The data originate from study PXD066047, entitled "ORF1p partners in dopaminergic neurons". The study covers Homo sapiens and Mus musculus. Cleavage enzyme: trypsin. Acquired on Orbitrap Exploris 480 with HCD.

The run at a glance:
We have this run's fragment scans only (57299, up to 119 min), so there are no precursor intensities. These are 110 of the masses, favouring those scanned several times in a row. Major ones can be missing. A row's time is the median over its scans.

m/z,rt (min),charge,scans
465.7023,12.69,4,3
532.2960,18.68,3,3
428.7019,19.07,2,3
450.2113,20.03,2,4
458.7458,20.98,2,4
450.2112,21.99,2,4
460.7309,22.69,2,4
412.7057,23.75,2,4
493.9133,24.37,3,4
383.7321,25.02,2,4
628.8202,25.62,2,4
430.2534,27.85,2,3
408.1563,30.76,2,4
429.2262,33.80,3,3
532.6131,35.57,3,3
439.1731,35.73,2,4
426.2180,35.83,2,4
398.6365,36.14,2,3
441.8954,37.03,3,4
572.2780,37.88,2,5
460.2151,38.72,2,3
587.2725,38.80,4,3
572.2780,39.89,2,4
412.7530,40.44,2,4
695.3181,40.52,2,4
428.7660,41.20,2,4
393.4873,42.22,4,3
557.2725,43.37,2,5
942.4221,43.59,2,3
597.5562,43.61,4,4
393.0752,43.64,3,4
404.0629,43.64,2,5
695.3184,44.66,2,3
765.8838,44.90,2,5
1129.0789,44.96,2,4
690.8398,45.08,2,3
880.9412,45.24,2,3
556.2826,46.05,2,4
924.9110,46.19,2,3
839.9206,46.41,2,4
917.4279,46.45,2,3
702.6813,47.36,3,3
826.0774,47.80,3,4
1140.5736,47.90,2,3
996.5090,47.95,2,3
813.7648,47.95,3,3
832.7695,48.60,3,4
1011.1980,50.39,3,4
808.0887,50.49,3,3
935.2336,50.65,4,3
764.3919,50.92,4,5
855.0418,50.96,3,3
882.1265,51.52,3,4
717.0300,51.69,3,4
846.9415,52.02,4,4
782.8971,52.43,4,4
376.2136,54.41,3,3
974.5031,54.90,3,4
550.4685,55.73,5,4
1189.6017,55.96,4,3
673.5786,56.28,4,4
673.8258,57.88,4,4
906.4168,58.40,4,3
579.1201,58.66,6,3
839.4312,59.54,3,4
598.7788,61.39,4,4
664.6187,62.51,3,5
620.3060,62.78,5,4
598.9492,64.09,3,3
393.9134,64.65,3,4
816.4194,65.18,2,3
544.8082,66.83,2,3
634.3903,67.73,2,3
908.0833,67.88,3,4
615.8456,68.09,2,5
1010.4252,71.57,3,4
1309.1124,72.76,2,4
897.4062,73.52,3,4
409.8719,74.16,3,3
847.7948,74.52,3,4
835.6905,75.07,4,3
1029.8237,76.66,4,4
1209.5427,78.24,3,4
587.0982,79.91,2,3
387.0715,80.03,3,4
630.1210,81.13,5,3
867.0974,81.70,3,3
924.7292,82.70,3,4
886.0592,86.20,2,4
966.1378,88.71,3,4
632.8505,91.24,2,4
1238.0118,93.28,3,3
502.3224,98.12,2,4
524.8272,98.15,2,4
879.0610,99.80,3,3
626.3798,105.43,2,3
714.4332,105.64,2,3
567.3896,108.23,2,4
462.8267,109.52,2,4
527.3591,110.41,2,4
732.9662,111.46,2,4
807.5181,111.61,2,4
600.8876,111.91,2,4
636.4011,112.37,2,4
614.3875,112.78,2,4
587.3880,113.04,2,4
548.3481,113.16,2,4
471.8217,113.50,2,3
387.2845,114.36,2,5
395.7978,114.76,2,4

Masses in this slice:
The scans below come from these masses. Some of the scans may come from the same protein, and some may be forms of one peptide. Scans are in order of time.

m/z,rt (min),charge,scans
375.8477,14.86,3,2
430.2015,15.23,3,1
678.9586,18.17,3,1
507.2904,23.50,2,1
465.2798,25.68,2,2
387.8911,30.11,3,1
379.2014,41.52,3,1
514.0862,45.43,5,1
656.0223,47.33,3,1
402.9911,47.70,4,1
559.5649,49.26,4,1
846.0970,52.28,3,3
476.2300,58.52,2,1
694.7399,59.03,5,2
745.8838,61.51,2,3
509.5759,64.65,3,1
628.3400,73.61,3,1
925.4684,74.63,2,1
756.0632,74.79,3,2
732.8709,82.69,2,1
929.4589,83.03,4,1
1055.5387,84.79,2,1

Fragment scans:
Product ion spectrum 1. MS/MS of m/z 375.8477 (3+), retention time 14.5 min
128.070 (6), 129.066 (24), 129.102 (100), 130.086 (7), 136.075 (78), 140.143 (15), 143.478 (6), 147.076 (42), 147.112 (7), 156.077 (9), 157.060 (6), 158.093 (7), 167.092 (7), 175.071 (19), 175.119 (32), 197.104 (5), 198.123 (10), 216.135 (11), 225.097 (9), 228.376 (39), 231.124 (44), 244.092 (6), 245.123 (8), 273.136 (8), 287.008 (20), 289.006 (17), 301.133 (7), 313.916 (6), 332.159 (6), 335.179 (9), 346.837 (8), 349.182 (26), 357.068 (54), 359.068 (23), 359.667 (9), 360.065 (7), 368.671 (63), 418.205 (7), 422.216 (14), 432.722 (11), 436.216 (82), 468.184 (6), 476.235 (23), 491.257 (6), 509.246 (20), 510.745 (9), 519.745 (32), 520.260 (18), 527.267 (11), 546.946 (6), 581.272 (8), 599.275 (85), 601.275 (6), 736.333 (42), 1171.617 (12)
Ions assigned: y1 at 175.119 | y3 at 349.182 | y4 at 436.216 | y5 at 599.275 | y6 at 736.333 | y6^2 at 368.671 | y7^2 at 432.722 | y8^2 at 476.235 | y9^2 at 519.745 | y9^3 at 346.837 | b2 at 175.071 | y1-17 at 158.093 | y2-17 at 245.123 | y3-17 at 332.159 | y4-18 at 418.205 | y5-18 at 581.272 | y6-18^2 at 359.667 | y9-18^2 at 510.745 | b2-18 at 157.060 | b3-18 at 244.092 | b5-18 at 509.246 | a2 at 147.076 | SK-18 internal at 198.123 | SK internal at 216.135 | Imm-Y at 136.075
Candidates, best first:
* SSSKHYSSSR	confident

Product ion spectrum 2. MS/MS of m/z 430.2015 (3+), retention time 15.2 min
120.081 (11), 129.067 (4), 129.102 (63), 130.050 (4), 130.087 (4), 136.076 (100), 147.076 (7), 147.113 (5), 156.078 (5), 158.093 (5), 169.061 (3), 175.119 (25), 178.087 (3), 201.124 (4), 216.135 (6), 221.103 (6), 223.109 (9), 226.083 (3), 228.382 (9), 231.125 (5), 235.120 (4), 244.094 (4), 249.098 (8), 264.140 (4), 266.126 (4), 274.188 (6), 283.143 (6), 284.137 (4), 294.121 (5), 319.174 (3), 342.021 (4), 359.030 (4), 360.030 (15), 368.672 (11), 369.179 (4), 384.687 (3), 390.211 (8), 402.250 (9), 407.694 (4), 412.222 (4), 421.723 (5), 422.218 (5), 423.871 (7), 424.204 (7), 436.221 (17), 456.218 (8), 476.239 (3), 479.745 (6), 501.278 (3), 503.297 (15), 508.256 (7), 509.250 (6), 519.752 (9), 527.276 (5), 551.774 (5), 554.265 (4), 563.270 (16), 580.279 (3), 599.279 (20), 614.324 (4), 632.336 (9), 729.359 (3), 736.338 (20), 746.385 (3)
Compared with scan 1, this peptide measures about 163.06 Da heavier. Recurring here: scan 1's y1, y4, y5, y6, y6^2, y8^2 and y9^2.
Ions assigned: y1 at 175.119 | y4 at 436.221 | y5 at 599.279 | y6 at 736.338 | y6^2 at 368.672 | y8^2 at 476.239 | y9^2 at 519.752 | y10^2 at 563.270 | y1-17 at 158.093 | y10-18^2 at 554.265 | a2 at 223.109 | precursor-18^3 at 424.204 | SK internal at 216.135 | Imm-Y at 136.076
Candidates, best first:
* YSSSKHYSSSR	confident

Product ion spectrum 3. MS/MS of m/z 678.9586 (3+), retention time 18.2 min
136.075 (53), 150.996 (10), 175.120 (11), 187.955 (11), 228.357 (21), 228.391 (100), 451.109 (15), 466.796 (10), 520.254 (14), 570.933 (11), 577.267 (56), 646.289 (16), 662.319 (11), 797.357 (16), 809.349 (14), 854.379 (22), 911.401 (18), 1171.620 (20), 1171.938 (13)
Ions assigned: y1 at 175.120 | y6 at 520.254 | y7 at 577.267 | y9 at 797.357 | y10 at 854.379 | y11 at 911.401 | b8 at 646.289 | b9 at 809.349 | Imm-Y at 136.075
Candidates, best first:
* SRGGSGGSYGGGGSGGGYGGGSGSR	fairly confident

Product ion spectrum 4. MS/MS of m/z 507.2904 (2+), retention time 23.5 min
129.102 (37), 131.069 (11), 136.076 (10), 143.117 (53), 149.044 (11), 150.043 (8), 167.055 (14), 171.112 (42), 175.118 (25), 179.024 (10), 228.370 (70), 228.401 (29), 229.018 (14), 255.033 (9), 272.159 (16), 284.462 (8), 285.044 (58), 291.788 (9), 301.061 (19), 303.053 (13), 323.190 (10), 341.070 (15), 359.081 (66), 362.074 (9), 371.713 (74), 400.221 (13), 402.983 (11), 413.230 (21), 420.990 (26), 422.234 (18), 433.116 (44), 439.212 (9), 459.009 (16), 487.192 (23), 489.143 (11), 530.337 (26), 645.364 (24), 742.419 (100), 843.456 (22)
Ions assigned: y1 at 175.118 | y4 at 530.337 | y5 at 645.364 | y5^2 at 323.190 | y6 at 742.419 | y6^2 at 371.713 | y7 at 843.456 | y7^2 at 422.234 | b2 at 171.112 | b3 at 272.159 | y7-18^2 at 413.230 | a2 at 143.117
Candidates, best first:
* GLTPDQVKR	confident

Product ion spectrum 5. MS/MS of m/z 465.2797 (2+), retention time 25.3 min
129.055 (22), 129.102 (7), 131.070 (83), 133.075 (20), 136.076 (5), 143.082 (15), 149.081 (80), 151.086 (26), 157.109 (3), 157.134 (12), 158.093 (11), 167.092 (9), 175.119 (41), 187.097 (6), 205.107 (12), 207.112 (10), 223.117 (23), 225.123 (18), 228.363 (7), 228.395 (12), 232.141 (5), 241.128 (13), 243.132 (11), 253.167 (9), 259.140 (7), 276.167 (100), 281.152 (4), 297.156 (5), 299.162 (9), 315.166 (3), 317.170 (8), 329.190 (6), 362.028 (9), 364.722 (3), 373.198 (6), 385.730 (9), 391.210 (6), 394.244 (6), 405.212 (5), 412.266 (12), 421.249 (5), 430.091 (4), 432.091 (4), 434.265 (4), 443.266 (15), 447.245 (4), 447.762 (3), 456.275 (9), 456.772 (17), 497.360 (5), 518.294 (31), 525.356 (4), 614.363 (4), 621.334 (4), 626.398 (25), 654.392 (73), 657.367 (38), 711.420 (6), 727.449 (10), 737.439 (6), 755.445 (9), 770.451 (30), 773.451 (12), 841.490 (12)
Ions assigned: y1 at 175.119 | y3 at 405.212 | y4 at 518.294 | y7 at 773.451 | b4 at 412.266 | b5 at 525.356 | b6 at 626.398 | b7 at 755.445 | y1-18 at 157.109 | y1-17 at 158.093 | b7-18 at 737.439 | a7 at 727.449 | precursor-18^2 at 456.275 | precursor-17^2 at 456.772
Candidates, best first:
* RAALLTER	confident

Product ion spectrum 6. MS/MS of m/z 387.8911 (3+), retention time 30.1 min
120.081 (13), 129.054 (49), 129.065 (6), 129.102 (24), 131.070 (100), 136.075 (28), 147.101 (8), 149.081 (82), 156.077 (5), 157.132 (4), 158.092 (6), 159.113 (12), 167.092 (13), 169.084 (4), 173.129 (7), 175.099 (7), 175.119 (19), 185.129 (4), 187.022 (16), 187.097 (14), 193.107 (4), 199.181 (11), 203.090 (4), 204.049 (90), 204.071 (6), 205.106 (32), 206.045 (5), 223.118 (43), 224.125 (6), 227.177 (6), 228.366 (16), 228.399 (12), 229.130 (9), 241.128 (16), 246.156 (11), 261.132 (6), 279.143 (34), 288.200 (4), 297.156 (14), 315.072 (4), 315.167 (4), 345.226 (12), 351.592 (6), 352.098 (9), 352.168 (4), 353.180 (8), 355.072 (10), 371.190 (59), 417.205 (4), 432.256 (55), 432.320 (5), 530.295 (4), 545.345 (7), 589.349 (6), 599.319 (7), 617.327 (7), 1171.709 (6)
Ions assigned: y1 at 175.119 | y2 at 246.156 | y3 at 345.226 | y4 at 432.256 | y5 at 545.345 | b5 at 417.205 | b6 at 530.295 | b7 at 617.327 | y1-17 at 158.092 | y2-17 at 229.130 | b7-18 at 599.319
Candidates, best first:
* GGSKSISISVAR	fairly confident

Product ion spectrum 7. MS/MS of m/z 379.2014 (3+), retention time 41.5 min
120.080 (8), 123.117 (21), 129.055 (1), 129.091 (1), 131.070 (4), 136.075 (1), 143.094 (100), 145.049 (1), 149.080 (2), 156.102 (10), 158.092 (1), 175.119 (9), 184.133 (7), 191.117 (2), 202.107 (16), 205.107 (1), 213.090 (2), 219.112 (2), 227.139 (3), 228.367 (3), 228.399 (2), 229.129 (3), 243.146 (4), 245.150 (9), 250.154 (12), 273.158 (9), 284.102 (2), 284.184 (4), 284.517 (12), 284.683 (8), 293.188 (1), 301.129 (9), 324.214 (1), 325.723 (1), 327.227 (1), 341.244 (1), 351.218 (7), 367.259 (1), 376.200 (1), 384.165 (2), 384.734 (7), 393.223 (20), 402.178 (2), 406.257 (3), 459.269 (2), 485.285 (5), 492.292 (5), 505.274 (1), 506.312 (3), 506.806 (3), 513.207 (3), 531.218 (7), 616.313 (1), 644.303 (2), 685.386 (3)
Ions assigned: y1 at 175.119 | y3 at 393.223 | y4 at 492.292 | b2 at 301.129 | b3 at 402.178 | b4 at 531.218 | b5 at 644.303 | y1-17 at 158.092 | y2-17 at 229.129 | y3-17 at 376.200 | b3-18 at 384.165 | b4-18 at 513.207 | Imm-F at 120.080 | Imm-Y at 136.075
Candidates, best first:
* YHTEIVFAR	fairly confident

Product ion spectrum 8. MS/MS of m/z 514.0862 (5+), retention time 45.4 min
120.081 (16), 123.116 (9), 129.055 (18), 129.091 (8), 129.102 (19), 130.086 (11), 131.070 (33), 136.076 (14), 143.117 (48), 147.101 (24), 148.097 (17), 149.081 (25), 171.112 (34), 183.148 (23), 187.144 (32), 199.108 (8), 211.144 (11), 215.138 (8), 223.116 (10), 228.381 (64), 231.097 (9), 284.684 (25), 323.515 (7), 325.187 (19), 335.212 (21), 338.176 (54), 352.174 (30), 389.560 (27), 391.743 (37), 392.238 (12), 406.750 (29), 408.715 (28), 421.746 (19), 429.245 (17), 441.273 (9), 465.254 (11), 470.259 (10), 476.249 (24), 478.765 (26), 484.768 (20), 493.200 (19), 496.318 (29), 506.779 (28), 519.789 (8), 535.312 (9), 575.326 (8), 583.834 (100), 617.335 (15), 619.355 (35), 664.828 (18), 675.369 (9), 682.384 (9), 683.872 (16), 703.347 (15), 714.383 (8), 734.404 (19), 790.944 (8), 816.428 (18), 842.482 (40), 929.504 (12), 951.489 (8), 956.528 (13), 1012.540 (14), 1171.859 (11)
Ions assigned: y5 at 617.335 | y7 at 842.482 | y7^2 at 421.746 | y8 at 956.528 | y8^2 at 478.765 | y9^2 at 535.312 | y10^2 at 583.834 | y10^3 at 389.560 | y11^2 at 619.355 | y12^2 at 683.872 | y13^2 at 734.404 | y14^2 at 790.944 | b2 at 171.112 | y1-18 at 129.102 | y1-17 at 130.086 | y8-17^2 at 470.259 | y10-17^2 at 575.326 | y12-17^2 at 675.369 | b9-18^2 at 484.768 | a2 at 143.117 | PLN internal at 325.187
Candidates, best first:
* VAPEEHPILLTEAPLNPKANREK	fairly confident

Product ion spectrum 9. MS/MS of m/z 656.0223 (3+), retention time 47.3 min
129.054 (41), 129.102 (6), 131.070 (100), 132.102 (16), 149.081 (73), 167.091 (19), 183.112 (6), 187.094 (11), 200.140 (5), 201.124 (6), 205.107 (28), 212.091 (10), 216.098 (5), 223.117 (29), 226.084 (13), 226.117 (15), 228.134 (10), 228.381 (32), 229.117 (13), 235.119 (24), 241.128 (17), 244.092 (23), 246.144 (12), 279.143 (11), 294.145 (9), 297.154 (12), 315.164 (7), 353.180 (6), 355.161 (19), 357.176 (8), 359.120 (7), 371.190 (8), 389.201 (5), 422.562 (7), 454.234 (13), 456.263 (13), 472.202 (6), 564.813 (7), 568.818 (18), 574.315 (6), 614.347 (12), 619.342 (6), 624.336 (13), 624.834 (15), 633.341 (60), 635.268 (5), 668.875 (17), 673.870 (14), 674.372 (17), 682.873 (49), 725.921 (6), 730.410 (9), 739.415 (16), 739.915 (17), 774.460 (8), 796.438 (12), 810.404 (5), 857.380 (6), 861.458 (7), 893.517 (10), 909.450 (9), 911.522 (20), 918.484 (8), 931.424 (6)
Ions assigned: y1 at 132.102 | y2 at 246.144 | b2 at 235.119 | b8 at 911.522 | b8^2 at 456.263 | b10^2 at 568.818 | b11^2 at 633.341 | b12^2 at 682.873 | b13^2 at 739.415 | b14^2 at 796.438 | y2-18 at 228.134 | y2-17 at 229.117 | y3-18 at 357.176 | y4-17 at 472.202 | b8-18 at 893.517 | b11-18^2 at 624.336 | b12-18^2 at 673.870 | b13-18^2 at 730.410 | PQE internal at 355.161 | b11-18^2 iso1 at 624.834 | b12-18^2 iso1 at 674.372 | b13^2 iso1 at 739.915
Candidates, best first:
* HPIKHQGLPQEVLNENL	confident

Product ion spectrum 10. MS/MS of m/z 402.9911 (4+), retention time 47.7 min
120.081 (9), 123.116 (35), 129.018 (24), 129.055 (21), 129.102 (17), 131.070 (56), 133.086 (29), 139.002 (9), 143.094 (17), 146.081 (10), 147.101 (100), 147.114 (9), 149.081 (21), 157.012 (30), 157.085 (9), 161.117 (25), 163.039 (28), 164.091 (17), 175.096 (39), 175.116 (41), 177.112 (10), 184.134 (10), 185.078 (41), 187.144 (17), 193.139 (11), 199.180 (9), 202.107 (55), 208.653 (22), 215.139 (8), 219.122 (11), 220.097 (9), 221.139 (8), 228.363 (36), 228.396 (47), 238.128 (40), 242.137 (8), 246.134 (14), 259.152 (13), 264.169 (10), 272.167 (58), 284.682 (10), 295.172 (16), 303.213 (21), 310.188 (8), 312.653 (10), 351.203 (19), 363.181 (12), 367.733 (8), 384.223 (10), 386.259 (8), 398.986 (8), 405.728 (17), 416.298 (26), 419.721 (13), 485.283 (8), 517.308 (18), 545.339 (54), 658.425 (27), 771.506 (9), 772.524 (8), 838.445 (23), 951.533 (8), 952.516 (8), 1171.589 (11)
Ions assigned: -
Candidates, best first: unassigned

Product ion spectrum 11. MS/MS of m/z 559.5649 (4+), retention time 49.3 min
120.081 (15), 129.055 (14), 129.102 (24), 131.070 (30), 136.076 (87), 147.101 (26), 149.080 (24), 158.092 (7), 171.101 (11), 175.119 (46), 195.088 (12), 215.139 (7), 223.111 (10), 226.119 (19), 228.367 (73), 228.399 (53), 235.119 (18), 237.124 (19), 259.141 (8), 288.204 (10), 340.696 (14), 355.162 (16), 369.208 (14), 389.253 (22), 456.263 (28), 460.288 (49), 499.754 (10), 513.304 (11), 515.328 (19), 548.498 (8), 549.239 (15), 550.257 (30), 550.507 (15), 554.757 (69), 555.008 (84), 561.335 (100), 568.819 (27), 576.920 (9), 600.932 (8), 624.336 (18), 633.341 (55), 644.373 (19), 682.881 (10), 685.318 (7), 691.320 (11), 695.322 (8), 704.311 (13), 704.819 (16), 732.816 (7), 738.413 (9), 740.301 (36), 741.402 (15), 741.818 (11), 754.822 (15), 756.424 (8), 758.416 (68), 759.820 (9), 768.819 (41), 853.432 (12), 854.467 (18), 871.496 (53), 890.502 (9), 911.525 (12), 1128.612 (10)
Against scan 9, the neutral mass is about 269.19 Da heavier. Shared peaks include that scan's b2, b8, b8^2, b10^2, b11^2 and b12^2. Moved by the same mass: scan 9's y2 to 515.328 (y4 here).
Ions assigned: y1 at 175.119 | y2 at 288.204 | y4 at 515.328 | y5 at 644.373 | y6 at 758.416 | y7 at 871.496 | b2 at 235.119 | b6 at 741.402 | b8 at 911.525 | b8^2 at 456.263 | b10^2 at 568.819 | b11^2 at 633.341 | b12^2 at 682.881 | y1-17 at 158.092 | y7-17 at 854.467 | b11-18^2 at 624.336 | PQE internal at 355.162
Candidates, best first:
* HPIKHQGLPQEVLNENLLR	confident

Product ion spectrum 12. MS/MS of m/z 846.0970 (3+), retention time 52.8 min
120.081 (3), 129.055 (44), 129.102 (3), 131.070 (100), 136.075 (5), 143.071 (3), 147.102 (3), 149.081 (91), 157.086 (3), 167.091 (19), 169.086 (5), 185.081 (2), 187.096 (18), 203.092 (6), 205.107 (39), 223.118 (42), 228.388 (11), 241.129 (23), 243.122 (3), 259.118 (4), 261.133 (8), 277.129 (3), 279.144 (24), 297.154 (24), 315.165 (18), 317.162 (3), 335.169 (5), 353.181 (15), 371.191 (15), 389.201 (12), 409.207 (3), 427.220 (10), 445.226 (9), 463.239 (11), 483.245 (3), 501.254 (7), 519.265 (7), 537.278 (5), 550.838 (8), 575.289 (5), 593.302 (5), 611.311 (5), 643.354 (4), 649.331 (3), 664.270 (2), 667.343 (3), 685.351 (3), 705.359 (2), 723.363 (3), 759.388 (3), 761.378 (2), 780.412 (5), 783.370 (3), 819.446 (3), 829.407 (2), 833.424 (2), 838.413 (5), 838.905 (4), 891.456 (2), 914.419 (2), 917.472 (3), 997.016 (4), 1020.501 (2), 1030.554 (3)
Ions assigned: y5 at 593.302 | y12^2 at 723.363 | y17^2 at 1020.501 | b3 at 297.154 | y1-18 at 129.102 | y5-18 at 575.289 | b3-18 at 279.144 | b11-17^2 at 537.278 | Imm-F at 120.081
Candidates, best first:
* APQAAGKIHTDFEKGFIMAEVM(+15.99)K at M+1	doubtful

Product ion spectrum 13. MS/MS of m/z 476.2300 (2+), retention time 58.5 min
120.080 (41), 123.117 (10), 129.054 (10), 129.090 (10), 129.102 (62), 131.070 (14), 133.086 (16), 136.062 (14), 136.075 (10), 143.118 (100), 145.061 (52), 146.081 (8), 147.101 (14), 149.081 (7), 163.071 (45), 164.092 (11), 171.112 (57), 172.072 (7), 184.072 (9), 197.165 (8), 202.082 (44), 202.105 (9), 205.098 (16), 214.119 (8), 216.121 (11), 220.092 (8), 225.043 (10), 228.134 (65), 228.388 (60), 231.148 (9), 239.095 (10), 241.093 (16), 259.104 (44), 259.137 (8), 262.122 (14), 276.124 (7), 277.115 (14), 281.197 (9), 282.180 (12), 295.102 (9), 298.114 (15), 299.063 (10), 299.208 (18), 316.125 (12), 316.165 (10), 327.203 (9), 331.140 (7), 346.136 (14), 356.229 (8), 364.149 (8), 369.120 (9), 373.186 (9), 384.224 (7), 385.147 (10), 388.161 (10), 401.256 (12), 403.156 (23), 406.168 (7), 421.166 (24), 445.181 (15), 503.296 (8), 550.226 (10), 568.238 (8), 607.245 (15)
Ions assigned: y2 at 163.071 | y3 at 220.092 | y4 at 277.115 | y5 at 364.149 | y6 at 421.166 | y7 at 568.238 | b2 at 171.112 | b3 at 228.134 | b4 at 327.203 | b5 at 384.224 | y2-18 at 145.061 | y3-18 at 202.082 | y4-18 at 259.104 | y5-18 at 346.136 | y6-18 at 403.156 | y7-18 at 550.226 | y8-18 at 607.245 | a2 at 143.118 | a4 at 299.208 | a5 at 356.229 | GGG internal at 172.072 | GF internal at 205.098 | GVG internal at 214.119 | Imm-F at 120.080
Candidates, best first:
* GLGVGFGSGGGS	confident

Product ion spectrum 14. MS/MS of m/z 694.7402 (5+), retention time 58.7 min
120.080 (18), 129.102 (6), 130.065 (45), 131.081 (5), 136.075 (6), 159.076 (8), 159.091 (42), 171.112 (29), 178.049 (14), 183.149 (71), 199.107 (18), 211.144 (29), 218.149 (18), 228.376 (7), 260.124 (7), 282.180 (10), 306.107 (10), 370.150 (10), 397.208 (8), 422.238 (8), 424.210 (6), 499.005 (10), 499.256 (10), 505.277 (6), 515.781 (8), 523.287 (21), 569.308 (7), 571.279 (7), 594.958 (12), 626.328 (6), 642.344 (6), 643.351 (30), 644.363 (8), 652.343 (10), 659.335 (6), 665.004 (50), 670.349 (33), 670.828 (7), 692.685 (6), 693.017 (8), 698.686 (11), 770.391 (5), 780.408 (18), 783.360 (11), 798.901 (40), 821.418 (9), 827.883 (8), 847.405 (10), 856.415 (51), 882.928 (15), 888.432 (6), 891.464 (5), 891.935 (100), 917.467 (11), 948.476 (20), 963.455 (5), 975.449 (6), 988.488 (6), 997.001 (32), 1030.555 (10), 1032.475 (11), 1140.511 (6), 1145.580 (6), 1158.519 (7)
Ions assigned: y7 at 917.467 | y8 at 1030.555 | y8^2 at 515.781 | y1-18 at 129.102 | Imm-Y at 136.075
Candidates, best first:
* DSPQTIPTYTDALHVYSTVEGYIAYRHDQK at M+1	doubtful

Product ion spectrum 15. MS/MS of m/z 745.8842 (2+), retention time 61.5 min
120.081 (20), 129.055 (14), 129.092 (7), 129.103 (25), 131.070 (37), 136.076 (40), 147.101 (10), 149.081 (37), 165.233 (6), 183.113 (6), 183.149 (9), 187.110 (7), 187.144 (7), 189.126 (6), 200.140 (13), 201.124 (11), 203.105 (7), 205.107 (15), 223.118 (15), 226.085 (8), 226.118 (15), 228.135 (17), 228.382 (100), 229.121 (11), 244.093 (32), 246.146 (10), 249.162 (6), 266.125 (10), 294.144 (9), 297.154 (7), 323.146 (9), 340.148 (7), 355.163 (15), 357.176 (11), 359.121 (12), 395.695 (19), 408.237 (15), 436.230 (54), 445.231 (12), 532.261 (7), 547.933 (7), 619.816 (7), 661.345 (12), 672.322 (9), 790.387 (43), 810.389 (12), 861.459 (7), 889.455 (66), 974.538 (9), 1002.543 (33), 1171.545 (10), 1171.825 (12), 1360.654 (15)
Compared with scan 9, this peptide measures about 475.29 Da lighter. The peaks in common include scan 9's y2. Shifted by that mass, divided by the ion's charge: that scan's b8 to 436.230 (b4 here), b11^2 to 395.695 (b7^2 here), b12^2 to 445.231 (b8^2 here).
Ions assigned: y2 at 246.146 | b2 at 266.125 | b3 at 323.146 | b4 at 436.230 | b6 at 661.345 | b7 at 790.387 | b7^2 at 395.695 | b8 at 889.455 | b8^2 at 445.231 | b9 at 1002.543 | y2-18 at 228.135 | y2-17 at 229.121 | y3-18 at 357.176 | a4 at 408.237 | a8 at 861.459 | a9 at 974.538 | PQE internal at 355.163
Candidates, best first:
* HQGLPQEVLNENL	confident

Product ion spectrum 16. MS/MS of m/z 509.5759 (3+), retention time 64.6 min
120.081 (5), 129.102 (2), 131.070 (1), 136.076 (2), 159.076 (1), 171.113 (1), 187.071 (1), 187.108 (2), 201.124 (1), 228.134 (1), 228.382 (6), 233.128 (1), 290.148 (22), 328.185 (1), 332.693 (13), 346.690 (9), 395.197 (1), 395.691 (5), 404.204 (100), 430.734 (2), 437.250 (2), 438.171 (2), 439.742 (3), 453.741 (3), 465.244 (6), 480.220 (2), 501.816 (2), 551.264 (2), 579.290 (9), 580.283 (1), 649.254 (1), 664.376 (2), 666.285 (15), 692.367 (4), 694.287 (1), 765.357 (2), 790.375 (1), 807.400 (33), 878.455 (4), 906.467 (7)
Ions assigned: y2 at 290.148 | y6 at 807.400 | y6^2 at 404.204 | y7 at 906.467 | y7^2 at 453.741 | b2 at 228.134 | y6-17 at 790.375 | y6-18^2 at 395.197 | y6-17^2 at 395.691 | Imm-Y at 136.076
Candidates, best first:
* VQYDDVPEYKDR	leaning

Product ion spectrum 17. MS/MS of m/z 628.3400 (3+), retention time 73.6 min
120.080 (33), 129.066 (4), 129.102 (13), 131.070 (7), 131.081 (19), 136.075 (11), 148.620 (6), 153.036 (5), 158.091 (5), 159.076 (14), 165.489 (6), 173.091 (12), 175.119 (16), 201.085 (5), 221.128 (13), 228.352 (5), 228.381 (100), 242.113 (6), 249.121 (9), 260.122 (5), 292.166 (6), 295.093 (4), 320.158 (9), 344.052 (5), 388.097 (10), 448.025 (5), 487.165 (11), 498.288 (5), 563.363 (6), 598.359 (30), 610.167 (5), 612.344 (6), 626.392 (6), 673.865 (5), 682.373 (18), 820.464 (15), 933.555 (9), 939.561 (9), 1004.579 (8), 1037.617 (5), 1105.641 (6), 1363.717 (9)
Ions assigned: y1 at 175.119 | y4 at 563.363 | y6 at 820.464 | y7 at 933.555 | y8 at 1004.579 | y9 at 1105.641 | y12 at 1363.717 | y12^2 at 682.373 | b2 at 159.076 | b3 at 260.122 | y1-17 at 158.091 | y12-17^2 at 673.865 | b3-18 at 242.113 | a2 at 131.081 | ATF internal at 320.158 | Imm-F at 120.080
Candidates, best first:
* SATFIGNSTAIQELFKR	confident

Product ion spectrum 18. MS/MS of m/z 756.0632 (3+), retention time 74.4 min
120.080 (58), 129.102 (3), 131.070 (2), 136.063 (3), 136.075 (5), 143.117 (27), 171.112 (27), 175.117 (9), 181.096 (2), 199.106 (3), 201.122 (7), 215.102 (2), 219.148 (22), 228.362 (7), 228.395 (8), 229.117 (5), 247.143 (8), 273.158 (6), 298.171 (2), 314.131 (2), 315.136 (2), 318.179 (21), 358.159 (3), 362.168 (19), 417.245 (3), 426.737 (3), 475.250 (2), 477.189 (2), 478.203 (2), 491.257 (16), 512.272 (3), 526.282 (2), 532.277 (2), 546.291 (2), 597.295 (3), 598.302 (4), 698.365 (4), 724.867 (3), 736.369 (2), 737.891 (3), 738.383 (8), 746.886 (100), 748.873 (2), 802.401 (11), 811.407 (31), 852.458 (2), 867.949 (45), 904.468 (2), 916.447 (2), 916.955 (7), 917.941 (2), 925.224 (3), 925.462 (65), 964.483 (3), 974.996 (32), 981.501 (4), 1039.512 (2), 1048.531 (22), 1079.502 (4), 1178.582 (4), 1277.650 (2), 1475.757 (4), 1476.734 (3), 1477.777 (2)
Ions assigned: y1 at 175.117 | y5 at 597.295 | y7 at 852.458 | y7^2 at 426.737 | y8 at 981.501 | y8^2 at 491.257 | y10^2 at 598.302 | y12^2 at 698.365 | y13^2 at 746.886 | y14^2 at 811.407 | y15^2 at 867.949 | y16^2 at 925.462 | y17^2 at 974.996 | y18^2 at 1048.531 | b2 at 171.112 | b3 at 318.179 | b4 at 417.245 | b5 at 532.277 | y6-17 at 736.369 | y8-17 at 964.483 | y9-17 at 1079.502 | y10-17 at 1178.582 | y11-17 at 1277.650 | y14-18^2 at 802.401 | y16-18^2 at 916.447 | y16-17^2 at 916.955 | y18-18^2 at 1039.512 | a2 at 143.117 | PT-18 internal at 181.096 | PT internal at 199.106 | TV internal at 201.122 | VD internal at 215.102 | VF-28 internal at 219.148 | DL internal at 229.117 | VF internal at 247.143 | DLE internal at 358.159 | FVD internal at 362.168 | FVDL internal at 475.250 | PTVVD internal at 512.272 | Imm-F at 120.080 | Imm-Y at 136.075
Candidates, best first:
* AVFVDLEPTVVDEVRTGTYR	confident

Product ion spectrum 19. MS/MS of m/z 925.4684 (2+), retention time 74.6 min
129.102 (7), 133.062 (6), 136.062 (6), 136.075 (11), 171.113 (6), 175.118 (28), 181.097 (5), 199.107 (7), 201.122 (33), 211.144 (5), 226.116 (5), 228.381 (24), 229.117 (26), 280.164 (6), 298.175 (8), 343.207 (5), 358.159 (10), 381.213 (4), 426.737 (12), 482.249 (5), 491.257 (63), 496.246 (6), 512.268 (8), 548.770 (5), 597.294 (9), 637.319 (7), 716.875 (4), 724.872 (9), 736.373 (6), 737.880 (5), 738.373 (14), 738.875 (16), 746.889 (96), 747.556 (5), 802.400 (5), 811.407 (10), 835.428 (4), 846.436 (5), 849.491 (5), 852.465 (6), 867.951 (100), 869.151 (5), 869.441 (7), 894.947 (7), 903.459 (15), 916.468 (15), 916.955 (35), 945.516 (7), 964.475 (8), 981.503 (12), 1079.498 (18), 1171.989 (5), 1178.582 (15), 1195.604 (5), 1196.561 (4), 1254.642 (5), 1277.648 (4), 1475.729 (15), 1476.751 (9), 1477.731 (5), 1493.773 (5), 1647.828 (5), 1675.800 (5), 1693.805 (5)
Relative to scan 18, the neutral mass is about 416.25 Da lighter. Shared peaks include that scan's y1, y5, y7, y8, y8^2, y13^2, y14^2 and y15^2.
Ions assigned: y1 at 175.118 | y4 at 496.246 | y5 at 597.294 | y7 at 852.465 | y8 at 981.503 | y8^2 at 491.257 | y9^2 at 548.770 | y10 at 1195.604 | y13^2 at 746.889 | y14^2 at 811.407 | y15^2 at 867.951 | b2 at 229.117 | b3 at 358.159 | b15 at 1675.800 | y8-17 at 964.475 | y8-18^2 at 482.249 | y9-17 at 1079.498 | y10-17 at 1178.582 | y11-17 at 1277.648 | y13-17 at 1475.729 | y13-18^2 at 737.880 | y13-17^2 at 738.373 | y14-18^2 at 802.400 | b6-18 at 637.319 | a2 at 201.122 | precursor-18^2 at 916.468 | precursor-17^2 at 916.955 | PT-28 internal at 171.113 | PT-18 internal at 181.097 | PT internal at 199.107 | PTV-18 internal at 280.164 | PTV internal at 298.175 | PTVVD internal at 512.268 | Imm-Y at 136.075 | y13-17^2 iso1 at 738.875
Candidates, best first:
* DLEPTVVDEVRTGTYR	confident

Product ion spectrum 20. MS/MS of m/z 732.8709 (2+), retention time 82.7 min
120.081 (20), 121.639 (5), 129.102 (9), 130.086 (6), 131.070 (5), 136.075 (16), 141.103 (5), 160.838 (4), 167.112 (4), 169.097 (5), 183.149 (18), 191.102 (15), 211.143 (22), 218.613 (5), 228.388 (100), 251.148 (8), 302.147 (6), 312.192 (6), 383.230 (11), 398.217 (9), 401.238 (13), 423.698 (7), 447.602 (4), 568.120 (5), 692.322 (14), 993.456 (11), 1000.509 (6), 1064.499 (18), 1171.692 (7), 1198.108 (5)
Ions assigned: y2 at 191.102 | y4 at 401.238 | b2 at 251.148 | b3 at 398.217 | b5 at 692.322 | b7^2 at 423.698 | b8 at 993.456 | b9 at 1064.499 | y4-18 at 383.230 | PGF internal at 302.147 | PLT internal at 312.192 | Imm-F at 120.081
Candidates, best first:
* LHFFM(+15.99)PGFAPLTA	confident

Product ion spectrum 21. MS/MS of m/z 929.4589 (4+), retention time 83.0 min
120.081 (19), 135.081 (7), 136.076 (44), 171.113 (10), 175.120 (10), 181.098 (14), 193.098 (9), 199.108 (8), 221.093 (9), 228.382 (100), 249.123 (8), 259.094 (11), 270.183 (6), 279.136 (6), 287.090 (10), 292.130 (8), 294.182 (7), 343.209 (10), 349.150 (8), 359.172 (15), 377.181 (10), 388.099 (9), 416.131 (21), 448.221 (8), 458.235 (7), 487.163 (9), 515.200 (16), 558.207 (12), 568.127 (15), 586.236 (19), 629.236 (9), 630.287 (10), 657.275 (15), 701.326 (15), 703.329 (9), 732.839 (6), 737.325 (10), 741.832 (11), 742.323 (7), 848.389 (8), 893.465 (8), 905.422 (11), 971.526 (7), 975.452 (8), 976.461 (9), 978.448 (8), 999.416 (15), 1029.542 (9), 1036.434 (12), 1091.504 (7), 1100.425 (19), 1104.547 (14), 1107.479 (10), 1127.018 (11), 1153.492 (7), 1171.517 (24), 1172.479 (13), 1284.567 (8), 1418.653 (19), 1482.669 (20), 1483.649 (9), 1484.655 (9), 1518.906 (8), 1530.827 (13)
Ions assigned: y1 at 175.120 | y6 at 737.325 | y9 at 1100.425 | y10^2 at 586.236 | y11 at 1284.567 | y13 at 1482.669 | y13^2 at 741.832 | b2 at 249.123 | b3 at 377.181 | b4 at 448.221 | b10 at 978.448 | b15 at 1530.827 | b18^2 at 893.465 | b20^2 at 971.526 | y9-64 at 1036.434 | y10-64 at 1107.479 | y13-64 at 1418.653 | y13-18^2 at 732.839 | b3-18 at 359.172 | GYQ internal at 349.150 | Imm-F at 120.081 | Imm-Y at 136.076
Candidates, best first:
* FTQAGSEVSALLGRIPSAVGYQPTLATDM(+15.99)GTM(+15.99)QER	fairly confident

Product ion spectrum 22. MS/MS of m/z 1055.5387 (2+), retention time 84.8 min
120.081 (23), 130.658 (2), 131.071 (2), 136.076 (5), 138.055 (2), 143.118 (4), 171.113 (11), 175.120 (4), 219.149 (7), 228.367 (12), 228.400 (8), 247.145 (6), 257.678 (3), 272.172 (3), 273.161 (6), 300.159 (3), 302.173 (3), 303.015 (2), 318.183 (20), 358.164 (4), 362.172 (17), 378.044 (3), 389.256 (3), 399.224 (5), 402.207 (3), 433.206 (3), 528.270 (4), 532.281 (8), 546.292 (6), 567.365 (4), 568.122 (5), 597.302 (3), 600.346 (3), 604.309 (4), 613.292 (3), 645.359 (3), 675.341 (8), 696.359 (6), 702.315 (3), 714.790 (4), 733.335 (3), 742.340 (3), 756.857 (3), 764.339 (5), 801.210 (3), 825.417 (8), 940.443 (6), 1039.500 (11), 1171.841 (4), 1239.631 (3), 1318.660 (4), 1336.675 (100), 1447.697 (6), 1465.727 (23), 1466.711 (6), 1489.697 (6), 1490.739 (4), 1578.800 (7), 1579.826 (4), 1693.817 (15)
Compared with scan 18, this peptide measures about 156.10 Da lighter. Recurring here: scan 18's b2, b3 and b5. Moved by the same mass: scan 18's y7 to 696.359 (y6 here).
Ions assigned: y5 at 597.302 | y6 at 696.359 | y7 at 825.417 | y8 at 940.443 | y9 at 1039.500 | y11 at 1239.631 | y12 at 1336.675 | y13 at 1465.727 | y14 at 1578.800 | y15 at 1693.817 | b2 at 171.113 | b3 at 318.183 | b5 at 532.281 | b6 at 645.359 | y12-18 at 1318.660 | y13-18 at 1447.697 | a2 at 143.118 | VF-28 internal at 219.149 | VF internal at 247.145 | DLE internal at 358.164 | FVD internal at 362.172 | Imm-F at 120.081 | Imm-Y at 136.076
Candidates, best first:
* AVFVDLEPTVVDEVRTGTY	confident

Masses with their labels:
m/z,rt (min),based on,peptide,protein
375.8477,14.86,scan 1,SSSKHYSSSR,"KRT10 (or a close relative), a contaminant"
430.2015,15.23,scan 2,YSSSKHYSSSR,"KRT10 (or a close relative), a contaminant"
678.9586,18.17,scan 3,SRGGSGGSYGGGGSGGGYGGGSGSR,"KRT9 (or a close relative), a contaminant"
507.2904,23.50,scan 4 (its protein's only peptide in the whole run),GLTPDQVKR,ATP2A1 (rests on one peptide)
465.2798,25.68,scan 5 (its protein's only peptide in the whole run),RAALLTER,SUPT16H (rests on one peptide)
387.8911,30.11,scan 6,GGSKSISISVAR,"KRT1 (or a close relative), a contaminant"
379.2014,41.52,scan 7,YHTEIVFAR,ATP1A1
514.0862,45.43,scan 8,VAPEEHPILLTEAPLNPKANREK,POTEE (or a close relative)
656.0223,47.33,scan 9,HPIKHQGLPQEVLNENL,"CSN1S1 of Bos taurus, a contaminant"
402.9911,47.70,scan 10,not assigned,-
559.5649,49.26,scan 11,HPIKHQGLPQEVLNENLLR,"CSN1S1 of Bos taurus, a contaminant"
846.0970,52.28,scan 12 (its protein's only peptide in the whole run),APQAAGKIHTDFEKGFIMAEVM(+15.99)K at M+1 (only a guess),"OLA1, if the peptide is right (rests on one peptide)"
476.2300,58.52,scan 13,GLGVGFGSGGGS,"KRT5 (or a close relative), a contaminant"
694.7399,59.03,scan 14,DSPQTIPTYTDALHVYSTVEGYIAYRHDQK at M+1 (only a guess),"CASP14, a contaminant, if the peptide is right"
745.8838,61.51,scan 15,HQGLPQEVLNENL,"CSN1S1 of Bos taurus, a contaminant"
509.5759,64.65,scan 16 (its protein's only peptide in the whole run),VQYDDVPEYKDR (uncertain),"ALCAM, if the peptide is right (rests on one peptide)"
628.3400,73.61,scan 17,SATFIGNSTAIQELFKR,TUBB4B (or a close relative)
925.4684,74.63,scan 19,DLEPTVVDEVRTGTYR,TUBA3C (or a close relative)
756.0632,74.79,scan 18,AVFVDLEPTVVDEVRTGTYR,TUBA3C (or a close relative)
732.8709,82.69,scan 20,LHFFM(+15.99)PGFAPLTA,TUBB3 (or a close relative)
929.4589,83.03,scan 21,FTQAGSEVSALLGRIPSAVGYQPTLATDM(+15.99)GTM(+15.99)QER,ATP5F1B
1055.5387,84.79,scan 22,AVFVDLEPTVVDEVRTGTY,TUBA3C (or a close relative)

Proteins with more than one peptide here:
- Scans 1 and 2: 2 peptides of Keratin, type I cytoskeletal 10 (KRT10, P13645), a common contaminant. These scans cover residues 5-15 of its 584 residues.
- Scans 9, 11 and 15: 3 peptides of Alpha-S1-casein (CSN1S1, P02662, Bos taurus), a common contaminant. These scans cover residues 19-37 of its 214 residues.
- Scans 18, 19 and 22: 3 peptides of Tubulin alpha-3C chain (TUBA3C, P0DPH7). These scans cover residues 65-84 of its 450 residues. Each could also come from a close relative.